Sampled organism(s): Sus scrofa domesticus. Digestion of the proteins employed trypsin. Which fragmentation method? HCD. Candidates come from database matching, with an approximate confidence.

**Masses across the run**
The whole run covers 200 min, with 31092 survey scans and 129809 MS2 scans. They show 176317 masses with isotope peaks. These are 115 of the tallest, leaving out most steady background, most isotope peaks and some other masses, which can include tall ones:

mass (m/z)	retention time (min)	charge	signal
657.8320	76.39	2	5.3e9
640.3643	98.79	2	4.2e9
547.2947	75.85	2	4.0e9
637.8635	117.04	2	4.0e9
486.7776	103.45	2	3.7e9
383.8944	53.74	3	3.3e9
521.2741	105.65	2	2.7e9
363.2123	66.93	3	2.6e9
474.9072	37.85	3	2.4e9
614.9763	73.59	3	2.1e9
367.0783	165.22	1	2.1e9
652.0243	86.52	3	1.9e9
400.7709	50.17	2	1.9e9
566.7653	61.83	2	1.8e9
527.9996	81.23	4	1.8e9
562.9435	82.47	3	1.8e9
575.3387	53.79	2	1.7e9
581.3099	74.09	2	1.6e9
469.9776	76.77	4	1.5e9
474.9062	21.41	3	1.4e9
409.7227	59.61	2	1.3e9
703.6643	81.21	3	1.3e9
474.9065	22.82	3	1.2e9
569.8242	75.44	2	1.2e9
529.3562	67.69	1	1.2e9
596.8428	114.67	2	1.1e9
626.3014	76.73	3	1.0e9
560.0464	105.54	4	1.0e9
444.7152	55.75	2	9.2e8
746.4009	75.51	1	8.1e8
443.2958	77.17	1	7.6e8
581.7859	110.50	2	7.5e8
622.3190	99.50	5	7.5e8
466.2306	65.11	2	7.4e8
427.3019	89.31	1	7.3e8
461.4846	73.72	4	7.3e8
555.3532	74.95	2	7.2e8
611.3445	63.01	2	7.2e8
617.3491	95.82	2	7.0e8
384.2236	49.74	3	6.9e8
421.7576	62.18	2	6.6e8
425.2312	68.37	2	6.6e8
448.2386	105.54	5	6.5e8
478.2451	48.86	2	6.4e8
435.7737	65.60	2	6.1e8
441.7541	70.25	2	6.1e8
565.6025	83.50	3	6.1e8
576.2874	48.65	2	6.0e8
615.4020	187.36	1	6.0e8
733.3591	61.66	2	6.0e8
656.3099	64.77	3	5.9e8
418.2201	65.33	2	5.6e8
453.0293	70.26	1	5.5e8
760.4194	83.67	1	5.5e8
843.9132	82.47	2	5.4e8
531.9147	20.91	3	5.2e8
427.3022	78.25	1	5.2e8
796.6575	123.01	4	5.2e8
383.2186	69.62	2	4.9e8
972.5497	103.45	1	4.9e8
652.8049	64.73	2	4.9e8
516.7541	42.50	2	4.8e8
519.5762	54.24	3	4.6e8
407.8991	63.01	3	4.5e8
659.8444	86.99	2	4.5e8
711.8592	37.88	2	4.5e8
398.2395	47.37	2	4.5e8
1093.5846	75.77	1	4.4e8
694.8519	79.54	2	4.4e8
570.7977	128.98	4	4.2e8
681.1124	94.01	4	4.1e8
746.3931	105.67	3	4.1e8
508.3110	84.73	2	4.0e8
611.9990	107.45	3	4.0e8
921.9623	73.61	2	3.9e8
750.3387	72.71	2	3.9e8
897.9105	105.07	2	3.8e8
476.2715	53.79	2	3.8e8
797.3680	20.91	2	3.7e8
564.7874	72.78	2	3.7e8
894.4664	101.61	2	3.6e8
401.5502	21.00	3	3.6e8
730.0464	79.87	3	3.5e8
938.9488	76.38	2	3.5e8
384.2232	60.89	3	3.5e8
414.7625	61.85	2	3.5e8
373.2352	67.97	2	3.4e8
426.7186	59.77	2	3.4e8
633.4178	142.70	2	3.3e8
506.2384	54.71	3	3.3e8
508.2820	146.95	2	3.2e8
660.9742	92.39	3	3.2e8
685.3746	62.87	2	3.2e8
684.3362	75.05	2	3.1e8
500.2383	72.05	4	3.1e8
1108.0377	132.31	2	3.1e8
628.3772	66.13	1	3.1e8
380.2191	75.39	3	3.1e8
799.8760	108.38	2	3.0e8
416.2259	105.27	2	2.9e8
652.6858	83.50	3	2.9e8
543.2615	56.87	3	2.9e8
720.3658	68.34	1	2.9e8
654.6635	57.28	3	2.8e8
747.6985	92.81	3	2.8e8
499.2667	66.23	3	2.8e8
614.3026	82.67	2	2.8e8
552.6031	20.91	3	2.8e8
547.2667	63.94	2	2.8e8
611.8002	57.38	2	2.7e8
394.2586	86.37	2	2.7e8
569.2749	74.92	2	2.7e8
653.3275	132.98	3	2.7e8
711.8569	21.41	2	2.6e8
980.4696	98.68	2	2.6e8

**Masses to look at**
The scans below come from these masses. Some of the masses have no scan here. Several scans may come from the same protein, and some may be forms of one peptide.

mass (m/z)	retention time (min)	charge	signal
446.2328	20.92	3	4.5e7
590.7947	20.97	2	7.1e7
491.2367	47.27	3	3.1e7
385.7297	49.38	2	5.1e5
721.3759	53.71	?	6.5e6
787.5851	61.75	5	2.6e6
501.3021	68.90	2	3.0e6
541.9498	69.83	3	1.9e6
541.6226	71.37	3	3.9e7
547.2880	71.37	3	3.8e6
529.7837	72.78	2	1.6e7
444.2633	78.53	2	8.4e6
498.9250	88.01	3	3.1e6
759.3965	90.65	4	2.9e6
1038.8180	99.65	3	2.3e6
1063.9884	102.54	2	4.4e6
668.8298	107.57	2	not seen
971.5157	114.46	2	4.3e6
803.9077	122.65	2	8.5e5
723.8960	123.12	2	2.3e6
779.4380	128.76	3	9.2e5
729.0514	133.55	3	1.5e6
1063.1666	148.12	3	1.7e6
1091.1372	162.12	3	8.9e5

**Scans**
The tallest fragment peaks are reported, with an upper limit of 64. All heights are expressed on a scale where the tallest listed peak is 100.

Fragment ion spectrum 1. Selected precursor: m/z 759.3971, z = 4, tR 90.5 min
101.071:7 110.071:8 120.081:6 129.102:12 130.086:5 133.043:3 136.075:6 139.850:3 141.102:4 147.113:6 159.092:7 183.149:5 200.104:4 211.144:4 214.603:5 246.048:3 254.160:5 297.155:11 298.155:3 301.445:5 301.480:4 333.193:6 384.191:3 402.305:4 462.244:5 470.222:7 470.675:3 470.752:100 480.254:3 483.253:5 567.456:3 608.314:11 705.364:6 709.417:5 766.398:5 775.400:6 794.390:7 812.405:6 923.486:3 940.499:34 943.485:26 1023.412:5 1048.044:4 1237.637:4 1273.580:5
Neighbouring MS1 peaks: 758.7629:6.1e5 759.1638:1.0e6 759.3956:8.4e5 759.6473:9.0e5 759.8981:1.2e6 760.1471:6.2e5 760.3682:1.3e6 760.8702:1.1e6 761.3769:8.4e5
Marked peaks:
470.752,y7++
940.499,y7
129.102,y1-H2O
608.314,internal-PRPEQ
297.155,internal-PAQ
110.071,imm(H)
101.071,imm(Q)
159.092,imm(W)
794.390,internal-PRPEQW
470.222,internal-PTGVD
705.364,y12++
147.113,y1
333.193,y2
183.149,a2
254.160,internal-PR
709.417,b7
130.086,y1-NH3
483.253,internal-PAQSV
462.244,y7-NH3++
211.144,b2
1048.044,b20++
200.104,internal-AQ
480.254,internal-PRPE
133.043,imm(C(cam))
Best hit: IPAQSVILLHAC(+57.02)AHNPTGVDPRPEQWK - 0.60

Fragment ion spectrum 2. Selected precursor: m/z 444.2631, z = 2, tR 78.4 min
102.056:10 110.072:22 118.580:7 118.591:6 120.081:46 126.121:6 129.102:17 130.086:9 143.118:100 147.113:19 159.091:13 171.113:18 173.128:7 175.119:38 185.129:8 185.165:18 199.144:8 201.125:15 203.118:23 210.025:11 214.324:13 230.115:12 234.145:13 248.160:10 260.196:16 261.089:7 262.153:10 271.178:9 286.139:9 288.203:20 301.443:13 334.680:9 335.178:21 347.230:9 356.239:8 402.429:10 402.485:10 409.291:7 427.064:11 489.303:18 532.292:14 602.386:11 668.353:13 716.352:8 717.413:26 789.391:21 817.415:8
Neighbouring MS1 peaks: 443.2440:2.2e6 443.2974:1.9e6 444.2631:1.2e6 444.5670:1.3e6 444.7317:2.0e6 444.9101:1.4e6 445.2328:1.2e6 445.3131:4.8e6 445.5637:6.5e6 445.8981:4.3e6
Marked peaks:
143.118,a2
717.413,y6
147.113,y1
171.113,b2
489.303,y4
129.102,y1-H2O
260.196,y2
602.386,y5
286.139,b3
130.086,y1-NH3
Best hit: GIDLTQIK - 0.99

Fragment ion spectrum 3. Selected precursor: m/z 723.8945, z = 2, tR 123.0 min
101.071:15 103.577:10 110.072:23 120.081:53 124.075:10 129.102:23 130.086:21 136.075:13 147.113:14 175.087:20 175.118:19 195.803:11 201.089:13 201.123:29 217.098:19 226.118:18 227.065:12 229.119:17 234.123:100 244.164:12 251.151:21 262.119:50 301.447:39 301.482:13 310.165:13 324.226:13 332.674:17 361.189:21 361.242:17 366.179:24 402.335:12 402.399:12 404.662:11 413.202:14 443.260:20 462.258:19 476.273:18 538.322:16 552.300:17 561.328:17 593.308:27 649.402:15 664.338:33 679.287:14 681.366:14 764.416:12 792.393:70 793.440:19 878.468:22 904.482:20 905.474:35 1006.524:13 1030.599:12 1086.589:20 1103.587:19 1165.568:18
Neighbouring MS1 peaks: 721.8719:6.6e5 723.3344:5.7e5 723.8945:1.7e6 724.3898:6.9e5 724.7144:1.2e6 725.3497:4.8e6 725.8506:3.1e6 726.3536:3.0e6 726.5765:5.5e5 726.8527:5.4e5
Marked peaks:
234.123,a2
120.081,imm(F)
262.119,b2
129.102,y1-H2O
361.189,b3
130.086,y1-NH3
1086.589,y10
462.258,y4
561.328,y5
538.322,internal-PIIVD
413.202,internal-DSPI
147.113,y1
324.226,internal-PII
Best hit: NFVDSPIIVDISK - 0.90

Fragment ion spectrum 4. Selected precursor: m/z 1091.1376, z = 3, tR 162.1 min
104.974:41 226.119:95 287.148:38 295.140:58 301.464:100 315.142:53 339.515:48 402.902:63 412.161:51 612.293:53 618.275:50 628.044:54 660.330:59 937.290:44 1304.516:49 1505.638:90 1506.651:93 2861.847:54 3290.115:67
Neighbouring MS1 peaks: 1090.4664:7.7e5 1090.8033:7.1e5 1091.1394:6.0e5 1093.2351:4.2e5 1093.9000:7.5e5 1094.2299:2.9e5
Marked peaks:
1506.651,y11 iso1
1505.638,y11
660.330,y5
315.142,b2
412.161,b3-NH3
1304.516,y9-NH3
287.148,a2
Best hit: QWNYAC(+57.02)MPTPQSLGEPSEC(+57.02)WWEEINR selected as M+3 - 0.45; alternatively QWN(+0.98)YAC(+57.02)MPTPQSLGEPSEC(+57.02)WWEEINR selected as M+2 - 0.10
The 1 Da shift has two readings: isotope or deamidation.

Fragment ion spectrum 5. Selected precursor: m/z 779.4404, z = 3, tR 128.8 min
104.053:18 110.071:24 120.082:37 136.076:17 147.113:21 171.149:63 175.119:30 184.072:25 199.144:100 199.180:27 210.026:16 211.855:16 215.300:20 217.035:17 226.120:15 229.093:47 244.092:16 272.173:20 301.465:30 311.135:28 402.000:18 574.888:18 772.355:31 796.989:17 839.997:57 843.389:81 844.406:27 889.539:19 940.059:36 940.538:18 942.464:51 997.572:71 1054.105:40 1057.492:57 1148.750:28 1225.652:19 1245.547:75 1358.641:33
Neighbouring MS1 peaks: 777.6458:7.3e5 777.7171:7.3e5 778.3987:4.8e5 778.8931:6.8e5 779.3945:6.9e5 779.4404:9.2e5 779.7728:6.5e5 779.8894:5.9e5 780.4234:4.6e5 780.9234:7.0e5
Marked peaks:
997.572,y19++
839.997,y16++
229.093,b2
1054.105,y20++
940.059,y18++
175.119,y1
889.539,y17++
Best hit: NNLDTVALLRPDGSAVVVVLNR selected as M+1 - 0.90

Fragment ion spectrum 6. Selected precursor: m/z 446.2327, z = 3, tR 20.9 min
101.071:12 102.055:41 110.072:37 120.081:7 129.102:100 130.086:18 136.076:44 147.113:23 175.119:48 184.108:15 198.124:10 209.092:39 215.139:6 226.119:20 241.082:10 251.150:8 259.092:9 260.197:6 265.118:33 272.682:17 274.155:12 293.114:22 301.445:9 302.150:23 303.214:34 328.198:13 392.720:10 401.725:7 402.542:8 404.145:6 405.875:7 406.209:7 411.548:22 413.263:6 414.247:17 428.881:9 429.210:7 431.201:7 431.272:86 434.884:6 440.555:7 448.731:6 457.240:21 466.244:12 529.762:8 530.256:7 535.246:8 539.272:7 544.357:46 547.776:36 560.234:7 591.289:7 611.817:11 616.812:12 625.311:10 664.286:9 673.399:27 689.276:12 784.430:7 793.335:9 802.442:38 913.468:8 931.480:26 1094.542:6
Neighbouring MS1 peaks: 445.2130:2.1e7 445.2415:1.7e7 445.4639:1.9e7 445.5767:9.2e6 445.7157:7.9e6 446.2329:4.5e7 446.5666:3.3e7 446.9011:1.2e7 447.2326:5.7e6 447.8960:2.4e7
Marked peaks:
431.272,y3
175.119,y1
544.357,y4
136.076,imm(Y)
102.055,imm(E)
802.442,y6
547.776,y8++
303.214,y2
265.118,internal-YE-CO
673.399,y5
931.480,y7
293.114,internal-YE
457.240,y7-H2O++
226.119,b2-NH3
414.247,y3-NH3
272.682,y4++
328.198,y5-H2O++
466.244,y7++
101.071,imm(Q)
611.817,y9++
392.720,y6-H2O++
241.082,internal-EE-H2O
664.286,b5
793.335,b6
259.092,internal-EE
913.468,y7-H2O
535.246,b4
440.555,prec-NH3+++
401.725,y6++
406.209,b3
784.430,y6-H2O
1094.542,y8
413.263,y3-H2O
Best hit: NKYEEEIQKR - 0.99

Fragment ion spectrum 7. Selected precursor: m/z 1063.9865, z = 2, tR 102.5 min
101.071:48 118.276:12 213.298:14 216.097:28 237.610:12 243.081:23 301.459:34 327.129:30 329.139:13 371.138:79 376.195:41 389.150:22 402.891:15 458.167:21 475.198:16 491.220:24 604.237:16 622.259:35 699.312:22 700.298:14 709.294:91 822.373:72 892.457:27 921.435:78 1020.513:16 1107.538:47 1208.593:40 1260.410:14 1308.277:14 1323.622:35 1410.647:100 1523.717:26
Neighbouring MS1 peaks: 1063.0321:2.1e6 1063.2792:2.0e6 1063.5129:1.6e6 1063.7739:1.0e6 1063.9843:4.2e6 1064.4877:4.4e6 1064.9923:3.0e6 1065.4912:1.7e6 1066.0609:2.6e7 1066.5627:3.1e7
Marked peaks:
1410.647,y13
709.294,y6
371.138,b3-H2O
921.435,y8
822.373,y7
101.071,imm(Q)
1107.538,y10
376.195,y3
1208.593,y11
1323.622,y12
622.259,y5
216.097,internal-QS
1523.717,y14
491.220,y4
243.081,b2-H2O
699.312,b6-H2O
389.150,b3
458.167,b4-H2O
1020.513,y9
475.198,internal-MQSQ
604.237,b5
700.298,b6-NH3
Best hit: EMQSQISDTSVVLSMDNSR - 0.99

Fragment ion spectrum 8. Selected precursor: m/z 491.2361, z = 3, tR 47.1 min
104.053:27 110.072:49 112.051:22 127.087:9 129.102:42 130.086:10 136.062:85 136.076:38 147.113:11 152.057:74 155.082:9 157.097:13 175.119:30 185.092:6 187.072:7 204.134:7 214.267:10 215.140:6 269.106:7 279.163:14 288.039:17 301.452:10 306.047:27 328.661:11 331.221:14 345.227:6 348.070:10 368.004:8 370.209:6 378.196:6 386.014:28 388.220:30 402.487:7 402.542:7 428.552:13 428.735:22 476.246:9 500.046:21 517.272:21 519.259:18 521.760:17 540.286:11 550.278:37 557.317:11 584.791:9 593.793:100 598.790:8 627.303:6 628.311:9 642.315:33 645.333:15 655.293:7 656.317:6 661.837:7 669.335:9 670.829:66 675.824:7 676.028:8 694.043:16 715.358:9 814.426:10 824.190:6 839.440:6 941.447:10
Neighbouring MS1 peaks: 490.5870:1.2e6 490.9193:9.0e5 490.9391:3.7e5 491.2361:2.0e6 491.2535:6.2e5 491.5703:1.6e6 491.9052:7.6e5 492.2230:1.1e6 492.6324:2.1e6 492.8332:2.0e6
Marked peaks:
593.793,y11++
670.829,y13++
550.278,y10++
642.315,y12++
175.119,y1
104.053,imm(M)
428.735,y7++
521.760,y9++
331.221,y2
279.163,y4++
428.552,y12+++
557.317,y4
540.286,y4-NH3
669.335,y5-NH3
584.791,y11-H2O++
661.837,y13-H2O++
839.440,y7-NH3
Best hit: MGPSGGEGLEPERR - 0.99

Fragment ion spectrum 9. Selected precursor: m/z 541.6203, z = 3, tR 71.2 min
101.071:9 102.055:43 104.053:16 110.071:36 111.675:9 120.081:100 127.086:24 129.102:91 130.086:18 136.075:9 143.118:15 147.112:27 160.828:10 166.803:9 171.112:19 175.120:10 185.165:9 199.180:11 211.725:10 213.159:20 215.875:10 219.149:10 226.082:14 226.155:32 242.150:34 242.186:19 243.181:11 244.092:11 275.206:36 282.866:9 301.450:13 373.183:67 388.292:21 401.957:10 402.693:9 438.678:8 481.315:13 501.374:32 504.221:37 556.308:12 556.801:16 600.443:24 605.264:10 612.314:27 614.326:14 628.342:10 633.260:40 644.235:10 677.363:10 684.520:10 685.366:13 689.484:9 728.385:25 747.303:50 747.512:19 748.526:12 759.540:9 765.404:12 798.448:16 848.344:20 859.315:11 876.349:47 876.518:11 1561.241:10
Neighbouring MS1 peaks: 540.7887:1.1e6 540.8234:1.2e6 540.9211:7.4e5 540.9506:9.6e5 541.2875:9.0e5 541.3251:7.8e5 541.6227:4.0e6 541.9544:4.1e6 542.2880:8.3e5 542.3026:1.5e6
Marked peaks:
120.081,imm(F)
129.102,y1-H2O
373.183,b3
747.303,b6
876.349,b7
102.055,imm(E)
633.260,b5
504.221,b4
275.206,y2
501.374,y4
147.112,y1
600.443,y5
388.292,y3
213.159,internal-VI
747.512,y6
242.186,internal-IK
130.086,y1-NH3
104.053,imm(M)
226.082,internal-EN-H2O
859.315,b7-NH3
244.092,internal-EN
185.165,internal-VI-CO
438.678,b7++
Best hit: RTDMENEFVIIKK - 0.90

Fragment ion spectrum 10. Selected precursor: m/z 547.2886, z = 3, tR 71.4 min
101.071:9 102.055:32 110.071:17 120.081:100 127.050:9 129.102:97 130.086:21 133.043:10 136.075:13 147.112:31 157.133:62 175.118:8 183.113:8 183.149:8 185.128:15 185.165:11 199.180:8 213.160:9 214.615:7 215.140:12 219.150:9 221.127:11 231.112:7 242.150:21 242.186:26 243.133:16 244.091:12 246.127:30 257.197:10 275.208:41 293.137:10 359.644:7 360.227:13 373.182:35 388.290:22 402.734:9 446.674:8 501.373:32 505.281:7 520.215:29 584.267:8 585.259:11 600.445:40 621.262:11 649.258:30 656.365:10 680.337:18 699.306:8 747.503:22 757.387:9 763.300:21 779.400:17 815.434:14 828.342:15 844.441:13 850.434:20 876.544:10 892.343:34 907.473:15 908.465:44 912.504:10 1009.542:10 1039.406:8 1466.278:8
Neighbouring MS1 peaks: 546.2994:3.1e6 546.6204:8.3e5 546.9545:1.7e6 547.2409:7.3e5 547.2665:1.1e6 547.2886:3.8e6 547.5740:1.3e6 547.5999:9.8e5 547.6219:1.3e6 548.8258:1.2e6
Marked peaks:
120.081,imm(F)
129.102,y1-H2O
275.208,y2
600.445,y5
373.182,b3
892.343,b7
501.373,y4
102.055,imm(E)
147.112,y1
649.258,b5
520.215,b4
388.290,y3
747.503,y6
130.086,y1-NH3
763.300,b6
828.342,b7-CH4SO
360.227,internal-FVI
585.259,b5-CH4SO
621.262,a5
257.197,y2-H2O
876.544,y7
446.674,b7++
1039.406,b8
699.306,b6-CH4SO
Best hit: RTDM(+15.99)ENEFVIIKK selected as M+1 - 0.99

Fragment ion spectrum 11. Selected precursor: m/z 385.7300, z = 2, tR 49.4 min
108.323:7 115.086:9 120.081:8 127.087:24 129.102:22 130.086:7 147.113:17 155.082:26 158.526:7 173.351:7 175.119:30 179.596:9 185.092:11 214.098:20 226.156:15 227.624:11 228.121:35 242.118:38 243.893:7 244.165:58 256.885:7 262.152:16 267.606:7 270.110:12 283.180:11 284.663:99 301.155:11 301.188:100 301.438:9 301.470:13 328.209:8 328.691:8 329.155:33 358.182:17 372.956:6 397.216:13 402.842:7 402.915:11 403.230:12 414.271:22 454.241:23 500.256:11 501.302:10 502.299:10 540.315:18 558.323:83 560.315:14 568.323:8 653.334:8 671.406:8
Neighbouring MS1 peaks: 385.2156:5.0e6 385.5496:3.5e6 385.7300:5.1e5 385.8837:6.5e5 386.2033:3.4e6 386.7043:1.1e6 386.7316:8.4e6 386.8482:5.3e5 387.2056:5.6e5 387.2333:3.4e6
Marked peaks:
454.241,b5
129.102,y1-H2O
147.113,y1
226.156,b2
227.624,b5++
283.180,b3
130.086,y1-NH3
Best hit: KPGGNLGK - 0.85

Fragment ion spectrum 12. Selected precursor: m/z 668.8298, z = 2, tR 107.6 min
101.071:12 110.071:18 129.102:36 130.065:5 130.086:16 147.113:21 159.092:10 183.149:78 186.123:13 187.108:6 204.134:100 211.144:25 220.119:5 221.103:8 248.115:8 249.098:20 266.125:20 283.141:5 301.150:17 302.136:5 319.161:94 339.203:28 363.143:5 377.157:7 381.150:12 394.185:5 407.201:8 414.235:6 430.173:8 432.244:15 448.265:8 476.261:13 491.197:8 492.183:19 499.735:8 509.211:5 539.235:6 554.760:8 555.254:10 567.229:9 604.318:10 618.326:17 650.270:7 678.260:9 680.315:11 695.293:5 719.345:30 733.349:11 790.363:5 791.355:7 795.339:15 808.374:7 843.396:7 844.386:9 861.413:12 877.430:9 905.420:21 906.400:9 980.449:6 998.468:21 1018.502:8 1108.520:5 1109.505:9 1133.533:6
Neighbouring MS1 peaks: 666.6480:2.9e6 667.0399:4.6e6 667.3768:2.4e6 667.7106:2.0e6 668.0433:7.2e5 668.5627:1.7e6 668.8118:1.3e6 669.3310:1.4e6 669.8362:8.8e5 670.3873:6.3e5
Marked peaks:
204.134,y2
319.161,y3
129.102,y1-H2O
719.345,b6
147.113,y1
905.420,b7
301.150,y3-H2O
618.326,y5
130.086,y1-NH3
432.244,y4
186.123,y2-H2O
733.349,y6
159.092,imm(W)
604.318,b5
877.430,a7
1018.502,b8
414.235,y4-H2O
187.108,y2-NH3
1133.533,b9
302.136,y3-NH3
Best hit: C(+57.02)TIKTDWLDGK - 0.99

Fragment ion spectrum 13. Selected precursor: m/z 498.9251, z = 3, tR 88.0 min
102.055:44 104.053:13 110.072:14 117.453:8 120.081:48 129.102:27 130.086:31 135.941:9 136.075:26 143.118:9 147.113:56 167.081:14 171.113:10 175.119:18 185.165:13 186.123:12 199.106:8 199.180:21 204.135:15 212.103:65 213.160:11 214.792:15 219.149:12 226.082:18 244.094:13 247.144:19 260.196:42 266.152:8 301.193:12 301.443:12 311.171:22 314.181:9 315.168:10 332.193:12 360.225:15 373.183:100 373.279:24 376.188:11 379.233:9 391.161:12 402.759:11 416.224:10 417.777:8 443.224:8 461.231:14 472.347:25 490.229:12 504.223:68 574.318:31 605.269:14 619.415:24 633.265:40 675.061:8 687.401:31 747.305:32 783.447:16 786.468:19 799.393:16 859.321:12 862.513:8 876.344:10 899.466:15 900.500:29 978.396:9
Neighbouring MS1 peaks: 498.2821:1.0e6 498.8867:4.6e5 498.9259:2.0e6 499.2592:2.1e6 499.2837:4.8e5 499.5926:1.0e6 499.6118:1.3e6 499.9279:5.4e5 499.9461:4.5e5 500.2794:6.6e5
Against scan 9, the neutral mass is about 128.09 Da lighter. Shared peaks include scan 9's b3, b4, b5, b6, b7 and y1. Moved by the same mass: that scan's y4 to 373.279 (y3 here), y5 to 472.347 (y4 here), y6 to 619.415 (y5 here).
Marked peaks:
373.183,b3
504.223,b4
147.113,y1
120.081,imm(F)
102.055,imm(E)
260.196,y2
633.265,b5
747.305,b6
130.086,y1-NH3
129.102,y1-H2O
472.347,y4
373.279,y3
619.415,y5
247.144,internal-FV
360.225,internal-FVI
605.269,a5
185.165,internal-VI-CO
104.053,imm(M)
391.161,internal-NEF
219.149,internal-FV-CO
490.229,internal-NEFV
859.321,b7-NH3
376.188,internal-EFV
213.160,internal-VI
876.344,b7
862.513,y7
Best hit: RTDMENEFVIIK - 0.99

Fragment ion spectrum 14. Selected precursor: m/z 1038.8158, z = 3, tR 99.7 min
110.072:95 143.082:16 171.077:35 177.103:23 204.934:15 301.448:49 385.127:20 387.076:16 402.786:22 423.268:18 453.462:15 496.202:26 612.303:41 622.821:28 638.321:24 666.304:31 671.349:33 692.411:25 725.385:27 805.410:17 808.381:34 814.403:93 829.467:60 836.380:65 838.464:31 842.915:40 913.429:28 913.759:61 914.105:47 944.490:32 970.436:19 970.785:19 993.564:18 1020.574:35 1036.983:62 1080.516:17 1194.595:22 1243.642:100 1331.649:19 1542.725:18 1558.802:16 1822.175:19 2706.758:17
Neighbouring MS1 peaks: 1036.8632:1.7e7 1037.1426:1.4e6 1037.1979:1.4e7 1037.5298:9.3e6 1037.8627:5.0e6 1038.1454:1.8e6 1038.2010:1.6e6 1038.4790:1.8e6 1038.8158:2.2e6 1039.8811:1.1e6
Marked peaks: no ion series assigned
Best hit: no reliable match

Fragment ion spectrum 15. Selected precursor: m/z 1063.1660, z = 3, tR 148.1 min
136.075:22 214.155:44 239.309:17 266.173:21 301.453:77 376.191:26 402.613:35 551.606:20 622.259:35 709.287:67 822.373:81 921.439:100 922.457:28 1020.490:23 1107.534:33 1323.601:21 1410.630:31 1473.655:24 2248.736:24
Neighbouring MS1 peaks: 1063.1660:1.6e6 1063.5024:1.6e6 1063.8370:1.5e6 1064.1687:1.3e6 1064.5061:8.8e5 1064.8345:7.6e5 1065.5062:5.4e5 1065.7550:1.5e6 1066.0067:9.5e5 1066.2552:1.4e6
Against scan 7, this peptide measures about 1060.52 Da heavier. The peaks in common include scan 7's y5, y6, y7, y8, y9, y10, y12 and y13.
Marked peaks:
921.439,y8
822.373,y7
709.287,y6
214.155,a2
622.259,y5
1107.534,y10
1410.630,y13
376.191,y3
1473.655,y25++
1020.490,y9
136.075,imm(Y)
1323.601,y12
Best hit: QLYEEEIREMQSQISDTSVVLSMDNSR - 0.90

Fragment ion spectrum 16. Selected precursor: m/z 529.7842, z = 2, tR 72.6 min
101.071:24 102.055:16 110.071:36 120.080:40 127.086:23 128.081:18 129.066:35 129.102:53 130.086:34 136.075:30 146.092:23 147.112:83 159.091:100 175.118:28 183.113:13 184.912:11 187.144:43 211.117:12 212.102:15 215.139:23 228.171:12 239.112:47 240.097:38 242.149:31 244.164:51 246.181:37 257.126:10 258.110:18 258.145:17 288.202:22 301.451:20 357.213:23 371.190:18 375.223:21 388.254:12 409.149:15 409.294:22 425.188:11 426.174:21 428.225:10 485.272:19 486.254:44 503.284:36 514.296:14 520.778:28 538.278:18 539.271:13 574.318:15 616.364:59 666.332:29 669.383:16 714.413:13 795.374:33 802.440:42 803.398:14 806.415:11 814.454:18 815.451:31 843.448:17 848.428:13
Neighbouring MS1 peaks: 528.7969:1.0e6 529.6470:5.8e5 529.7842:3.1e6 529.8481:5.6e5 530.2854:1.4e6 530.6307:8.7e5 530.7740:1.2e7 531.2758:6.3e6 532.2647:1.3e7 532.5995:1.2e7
Marked peaks:
159.091,imm(W)
147.112,y1
616.364,y5
129.102,y1-H2O
239.112,b2-H2O
486.254,y4-NH3
802.440,y6
240.097,b2-NH3
246.181,y2
503.284,y4
130.086,y1-NH3
795.374,b6-H2O
242.149,internal-LQ
666.332,b5-H2O
520.778,prec-H2O++
101.071,a1
357.213,y3-H2O
375.223,y3
426.174,b3-NH3
485.272,y4-H2O
258.110,internal-QE
371.190,internal-LQE
538.278,b4-H2O
102.055,imm(E)
228.171,y2-H2O
425.188,b3-H2O
257.126,b2
Best hit: QQWLQEVK - 0.99

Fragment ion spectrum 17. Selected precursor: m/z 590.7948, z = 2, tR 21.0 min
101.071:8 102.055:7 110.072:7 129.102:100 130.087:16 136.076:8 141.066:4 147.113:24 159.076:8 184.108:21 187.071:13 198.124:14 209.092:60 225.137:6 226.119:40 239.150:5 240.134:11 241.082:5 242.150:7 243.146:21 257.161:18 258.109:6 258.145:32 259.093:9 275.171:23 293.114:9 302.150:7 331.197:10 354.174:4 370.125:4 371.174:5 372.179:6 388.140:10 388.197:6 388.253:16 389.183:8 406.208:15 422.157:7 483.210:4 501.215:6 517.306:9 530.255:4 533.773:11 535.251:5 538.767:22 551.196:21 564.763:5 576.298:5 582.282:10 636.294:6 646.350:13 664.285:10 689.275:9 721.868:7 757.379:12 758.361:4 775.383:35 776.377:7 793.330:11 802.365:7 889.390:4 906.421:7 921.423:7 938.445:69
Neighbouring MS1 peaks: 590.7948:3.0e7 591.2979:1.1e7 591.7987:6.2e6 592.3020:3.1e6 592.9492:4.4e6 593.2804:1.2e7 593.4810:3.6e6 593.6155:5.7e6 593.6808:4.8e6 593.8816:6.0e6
Compared with scan 6, the neutral mass is about 156.10 Da lighter. Shared peaks include scan 6's b3, b4 and b6. Shifted by that mass, divided by the ion's charge: that scan's y2 to 147.113 (y1 here), y3 to 275.171 (y2 here), y4 to 388.253 (y3 here), y7 to 775.383 (y6 here), y7++ to 388.197 (y6++ here).
Marked peaks:
129.102,y1-H2O
938.445,y7
226.119,b2-NH3
775.383,y6
258.145,y2-NH3
147.113,y1
275.171,y2
243.146,b2
551.196,internal-YEEE
257.161,y2-H2O
388.253,y3
130.087,y1-NH3
406.208,b3
757.379,y6-H2O
533.773,y8++
793.330,b6
582.282,prec-NH3++
293.114,internal-YE
259.093,internal-EE
101.071,imm(Q)
136.076,imm(Y)
389.183,b3-NH3
422.157,internal-YEE
242.150,internal-IQ
102.055,imm(E)
906.421,b7
921.423,y7-NH3
225.137,b2-H2O
372.179,internal-EEI
388.197,y6++
501.215,internal-EEEI
241.082,internal-EE-H2O
535.251,b4
889.390,b7-NH3
758.361,y6-NH3
Best hit: NKYEEEIQK - 0.99

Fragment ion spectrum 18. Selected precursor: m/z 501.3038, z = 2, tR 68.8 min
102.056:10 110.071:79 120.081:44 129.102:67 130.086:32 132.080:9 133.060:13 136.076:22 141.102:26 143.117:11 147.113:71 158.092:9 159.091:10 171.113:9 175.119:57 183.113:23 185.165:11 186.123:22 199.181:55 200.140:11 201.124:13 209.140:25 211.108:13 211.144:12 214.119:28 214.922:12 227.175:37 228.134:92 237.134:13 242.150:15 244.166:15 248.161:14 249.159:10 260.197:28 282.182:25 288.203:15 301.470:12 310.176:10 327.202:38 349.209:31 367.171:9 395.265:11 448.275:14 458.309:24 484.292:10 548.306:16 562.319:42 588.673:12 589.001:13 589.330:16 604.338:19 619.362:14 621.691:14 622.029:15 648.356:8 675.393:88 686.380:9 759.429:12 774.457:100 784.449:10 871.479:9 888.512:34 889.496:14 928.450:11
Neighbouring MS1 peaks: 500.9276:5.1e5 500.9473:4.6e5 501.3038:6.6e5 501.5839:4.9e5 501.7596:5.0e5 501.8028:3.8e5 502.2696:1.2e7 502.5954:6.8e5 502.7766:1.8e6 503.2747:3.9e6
Marked peaks:
228.134,b2
147.113,y1
129.102,y1-H2O
562.319,y5
327.202,b3
888.512,y8
130.086,y1-NH3
349.209,y3
448.275,y4
248.161,y2
211.108,b2-NH3
200.140,a2
310.176,b3-NH3
871.479,y8-NH3
Best hit: INVINVTTK - 0.99

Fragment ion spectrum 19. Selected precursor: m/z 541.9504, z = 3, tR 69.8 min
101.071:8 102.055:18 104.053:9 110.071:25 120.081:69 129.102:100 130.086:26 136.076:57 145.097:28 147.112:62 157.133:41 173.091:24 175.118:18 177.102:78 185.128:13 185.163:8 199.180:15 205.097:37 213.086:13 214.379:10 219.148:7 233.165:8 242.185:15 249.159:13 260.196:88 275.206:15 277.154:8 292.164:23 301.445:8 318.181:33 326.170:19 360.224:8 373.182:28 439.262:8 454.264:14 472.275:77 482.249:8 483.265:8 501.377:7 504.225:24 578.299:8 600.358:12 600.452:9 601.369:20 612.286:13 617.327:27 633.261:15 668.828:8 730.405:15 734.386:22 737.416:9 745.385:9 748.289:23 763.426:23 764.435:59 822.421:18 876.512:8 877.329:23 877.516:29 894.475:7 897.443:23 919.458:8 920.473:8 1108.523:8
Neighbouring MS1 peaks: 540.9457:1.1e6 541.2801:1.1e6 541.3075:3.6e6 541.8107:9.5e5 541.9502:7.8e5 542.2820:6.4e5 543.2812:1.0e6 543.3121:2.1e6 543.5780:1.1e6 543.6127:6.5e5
Compared with scan 9, this peptide measures about 0.99 Da heavier. Recurring here: scan 9's b3, b4, b5, y1, y2, y4 and y5. Moved by the same mass: that scan's b6 to 748.289, b7 to 877.329.
Marked peaks:
129.102,y1-H2O
120.081,imm(F)
147.112,y1
373.182,b3
617.327,y10-H2O++
130.086,y1-NH3
504.225,b4
748.289,b6
877.329,b7
734.386,y12++
102.055,imm(E)
633.261,b5
275.206,y2
600.452,y5
104.053,imm(M)
360.224,internal-FVI
501.377,y4
Best hit: RTDMEN(+0.98)EFVIIKK - 0.99

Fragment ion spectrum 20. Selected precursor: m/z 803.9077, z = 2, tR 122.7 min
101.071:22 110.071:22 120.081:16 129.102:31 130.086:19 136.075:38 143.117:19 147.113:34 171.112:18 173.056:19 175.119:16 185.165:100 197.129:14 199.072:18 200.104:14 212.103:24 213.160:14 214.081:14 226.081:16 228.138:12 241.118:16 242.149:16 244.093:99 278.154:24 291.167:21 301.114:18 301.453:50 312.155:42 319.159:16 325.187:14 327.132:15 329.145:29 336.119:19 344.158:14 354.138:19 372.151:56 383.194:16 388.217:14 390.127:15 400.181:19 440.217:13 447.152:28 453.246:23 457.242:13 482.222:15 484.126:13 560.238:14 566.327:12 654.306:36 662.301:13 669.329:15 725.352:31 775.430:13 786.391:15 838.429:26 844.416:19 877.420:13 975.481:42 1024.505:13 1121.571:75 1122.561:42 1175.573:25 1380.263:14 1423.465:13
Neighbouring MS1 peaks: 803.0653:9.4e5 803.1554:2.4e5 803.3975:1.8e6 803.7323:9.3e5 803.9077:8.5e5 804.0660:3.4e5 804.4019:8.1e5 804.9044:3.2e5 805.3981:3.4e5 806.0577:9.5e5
Marked peaks:
244.093,b3
1121.571,y9
372.151,b5
136.075,imm(Y)
147.113,y1
129.102,y1-H2O
278.154,y2
453.246,internal-PNLQ
101.071,imm(Q)
173.056,b2
354.138,b5-H2O
130.086,y1-NH3
226.081,b3-H2O
242.149,internal-AGI
669.329,y5
344.158,a5
200.104,internal-GAA
325.187,internal-IPN
1024.505,y8
566.327,internal-PNLQL
Best hit: DGAAGIPNLQLYDMK selected as M+1 - 0.90

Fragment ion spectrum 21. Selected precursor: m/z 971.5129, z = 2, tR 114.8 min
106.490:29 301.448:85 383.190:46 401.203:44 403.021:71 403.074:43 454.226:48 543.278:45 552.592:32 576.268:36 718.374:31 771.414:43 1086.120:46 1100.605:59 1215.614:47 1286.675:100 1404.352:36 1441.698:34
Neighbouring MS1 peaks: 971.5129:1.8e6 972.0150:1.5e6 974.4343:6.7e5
Marked peaks:
1286.675,y12
1100.605,y10
454.226,b5-H2O
1215.614,y11
383.190,b4-H2O
543.278,b6
401.203,b4
771.414,y15++
Best hit: ASLEAAIADAEQRGELAVK - 0.90

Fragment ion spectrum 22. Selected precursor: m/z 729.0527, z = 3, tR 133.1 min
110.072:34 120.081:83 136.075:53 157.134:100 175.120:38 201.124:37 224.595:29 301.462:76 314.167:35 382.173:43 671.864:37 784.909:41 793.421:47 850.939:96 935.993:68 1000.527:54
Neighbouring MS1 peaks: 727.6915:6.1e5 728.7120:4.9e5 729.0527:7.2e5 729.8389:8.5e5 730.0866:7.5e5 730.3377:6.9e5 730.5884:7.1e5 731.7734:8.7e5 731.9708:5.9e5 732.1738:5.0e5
Marked peaks:
157.134,a2
850.939,y15++
935.993,y17++
1000.527,y18++
793.421,y14++
784.909,y14-NH3++
175.120,y1
314.167,b3
Best hit: ALEGLDQGITEILMNRPSAR selected as M+1 - 0.90

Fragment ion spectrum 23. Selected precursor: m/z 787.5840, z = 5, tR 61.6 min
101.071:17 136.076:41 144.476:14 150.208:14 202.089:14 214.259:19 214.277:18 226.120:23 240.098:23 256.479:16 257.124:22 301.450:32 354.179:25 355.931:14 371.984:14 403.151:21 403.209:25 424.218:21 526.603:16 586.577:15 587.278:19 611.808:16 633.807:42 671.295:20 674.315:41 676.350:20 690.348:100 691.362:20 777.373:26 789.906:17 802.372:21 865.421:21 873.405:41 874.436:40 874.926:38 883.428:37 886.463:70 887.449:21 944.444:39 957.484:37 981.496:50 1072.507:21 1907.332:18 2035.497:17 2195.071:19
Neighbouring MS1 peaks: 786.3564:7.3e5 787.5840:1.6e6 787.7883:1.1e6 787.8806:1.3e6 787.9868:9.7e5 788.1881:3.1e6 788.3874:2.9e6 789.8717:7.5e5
Marked peaks:
690.348,b11++
981.496,b17++
633.807,b10++
873.405,y8
136.076,imm(Y)
674.315,y6
874.436,b15-H2O++
944.444,y9
874.926,b15-NH3++
883.428,b15++
777.373,y14++
354.179,internal-QQP
226.120,internal-PQ
257.124,internal-QQ
802.372,y7
1072.507,y10
424.218,y4
587.278,y5
101.071,imm(Q)
526.603,b13+++
Best hit: RPQEQQQPHHIPTSTPVYQQPQQQQAAQSYGGYK - 0.90

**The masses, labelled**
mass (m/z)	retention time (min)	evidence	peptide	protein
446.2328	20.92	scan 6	NKYEEEIQKR	Keratin, type II cytoskeletal 8 (A0A480KAI2) (or a close relative)
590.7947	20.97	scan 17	NKYEEEIQK	Keratin, type II cytoskeletal 8 (A0A480KAI2) (or a close relative)
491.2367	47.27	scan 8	MGPSGGEGLEPERR	LASP1
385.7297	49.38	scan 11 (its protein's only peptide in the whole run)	KPGGNLGK	USP53 (rests on one peptide)
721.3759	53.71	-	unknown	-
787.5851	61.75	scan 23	RPQEQQQPHHIPTSTPVYQQPQQQQAAQSYGGYK	LASP1
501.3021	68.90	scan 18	INVINVTTK	EIF2A
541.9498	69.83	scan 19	RTDMEN(+0.98)EFVIIKK	Keratin, type II cytoskeletal 8 (A0A480KAI2) (or a close relative)
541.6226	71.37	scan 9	RTDMENEFVIIKK	Keratin, type II cytoskeletal 8 (A0A480KAI2) (or a close relative)
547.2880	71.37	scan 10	RTDM(+15.99)ENEFVIIKK selected as M+1	Keratin, type II cytoskeletal 8 (A0A480KAI2) (or a close relative)
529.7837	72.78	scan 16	QQWLQEVK	GOT2
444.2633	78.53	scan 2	GIDLTQIK	Acetyltransferase component of pyruvate dehydrogenase complex (A0A8D2A4H4)
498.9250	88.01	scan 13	RTDMENEFVIIK	Keratin, type II cytoskeletal 8 (A0A480KAI2) (or a close relative)
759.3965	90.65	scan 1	IPAQSVILLHAC(+57.02)AHNPTGVDPRPEQWK (uncertain)	GOT2, if the peptide is right
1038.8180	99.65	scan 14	unknown	-
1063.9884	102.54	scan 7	EMQSQISDTSVVLSMDNSR	Keratin, type II cytoskeletal 8 (A0A480KAI2) (or a close relative)
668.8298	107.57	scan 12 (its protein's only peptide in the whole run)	C(+57.02)TIKTDWLDGK	PPIF (rests on one peptide)
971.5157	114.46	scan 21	ASLEAAIADAEQRGELAVK	Keratin, type II cytoskeletal 8 (A0A480KAI2) (or a close relative)
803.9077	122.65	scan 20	DGAAGIPNLQLYDMK selected as M+1	EIF2A
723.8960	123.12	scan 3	NFVDSPIIVDISK	GBA1
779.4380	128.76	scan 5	NNLDTVALLRPDGSAVVVVLNR selected as M+1	GBA1
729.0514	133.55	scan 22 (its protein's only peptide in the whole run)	ALEGLDQGITEILMNRPSAR selected as M+1	ECHDC2 (rests on one peptide)
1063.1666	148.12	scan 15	QLYEEEIREMQSQISDTSVVLSMDNSR	Keratin, type II cytoskeletal 8 (A0A480KAI2) (or a close relative)
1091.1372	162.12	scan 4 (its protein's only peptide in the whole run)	QWNYAC(+57.02)MPTPQSLGEPSEC(+57.02)WWEEINR selected as M+3 (only a guess)	DPT, if the peptide is right (rests on one peptide)

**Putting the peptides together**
- Scans 3 and 5: 2 peptides of Lysosomal acid glucosylceramidase (GBA1, Q70KH2). These scans cover residues 435-447 and 481-502 of its 536 residues.
- Scans 6, 7, 9, 10, 13, 15, 17, 19 and 21: 7 peptides of Keratin, type II cytoskeletal 8 (A0A480KAI2). These scans cover residues 220-241, 269-295 and 372-390 of its 524 residues.
- Scans 8 and 23: 2 peptides of LIM and SH3 domain protein 1 (LASP1, M3VJZ7). These scans cover residues 131-144 and 153-186 of its 260 residues.
- Scans 18 and 20: 2 peptides of Eukaryotic translation initiation factor 2A (EIF2A, A0A4X1SYV6). These scans cover residues 79-87 and 121-135 of its 605 residues.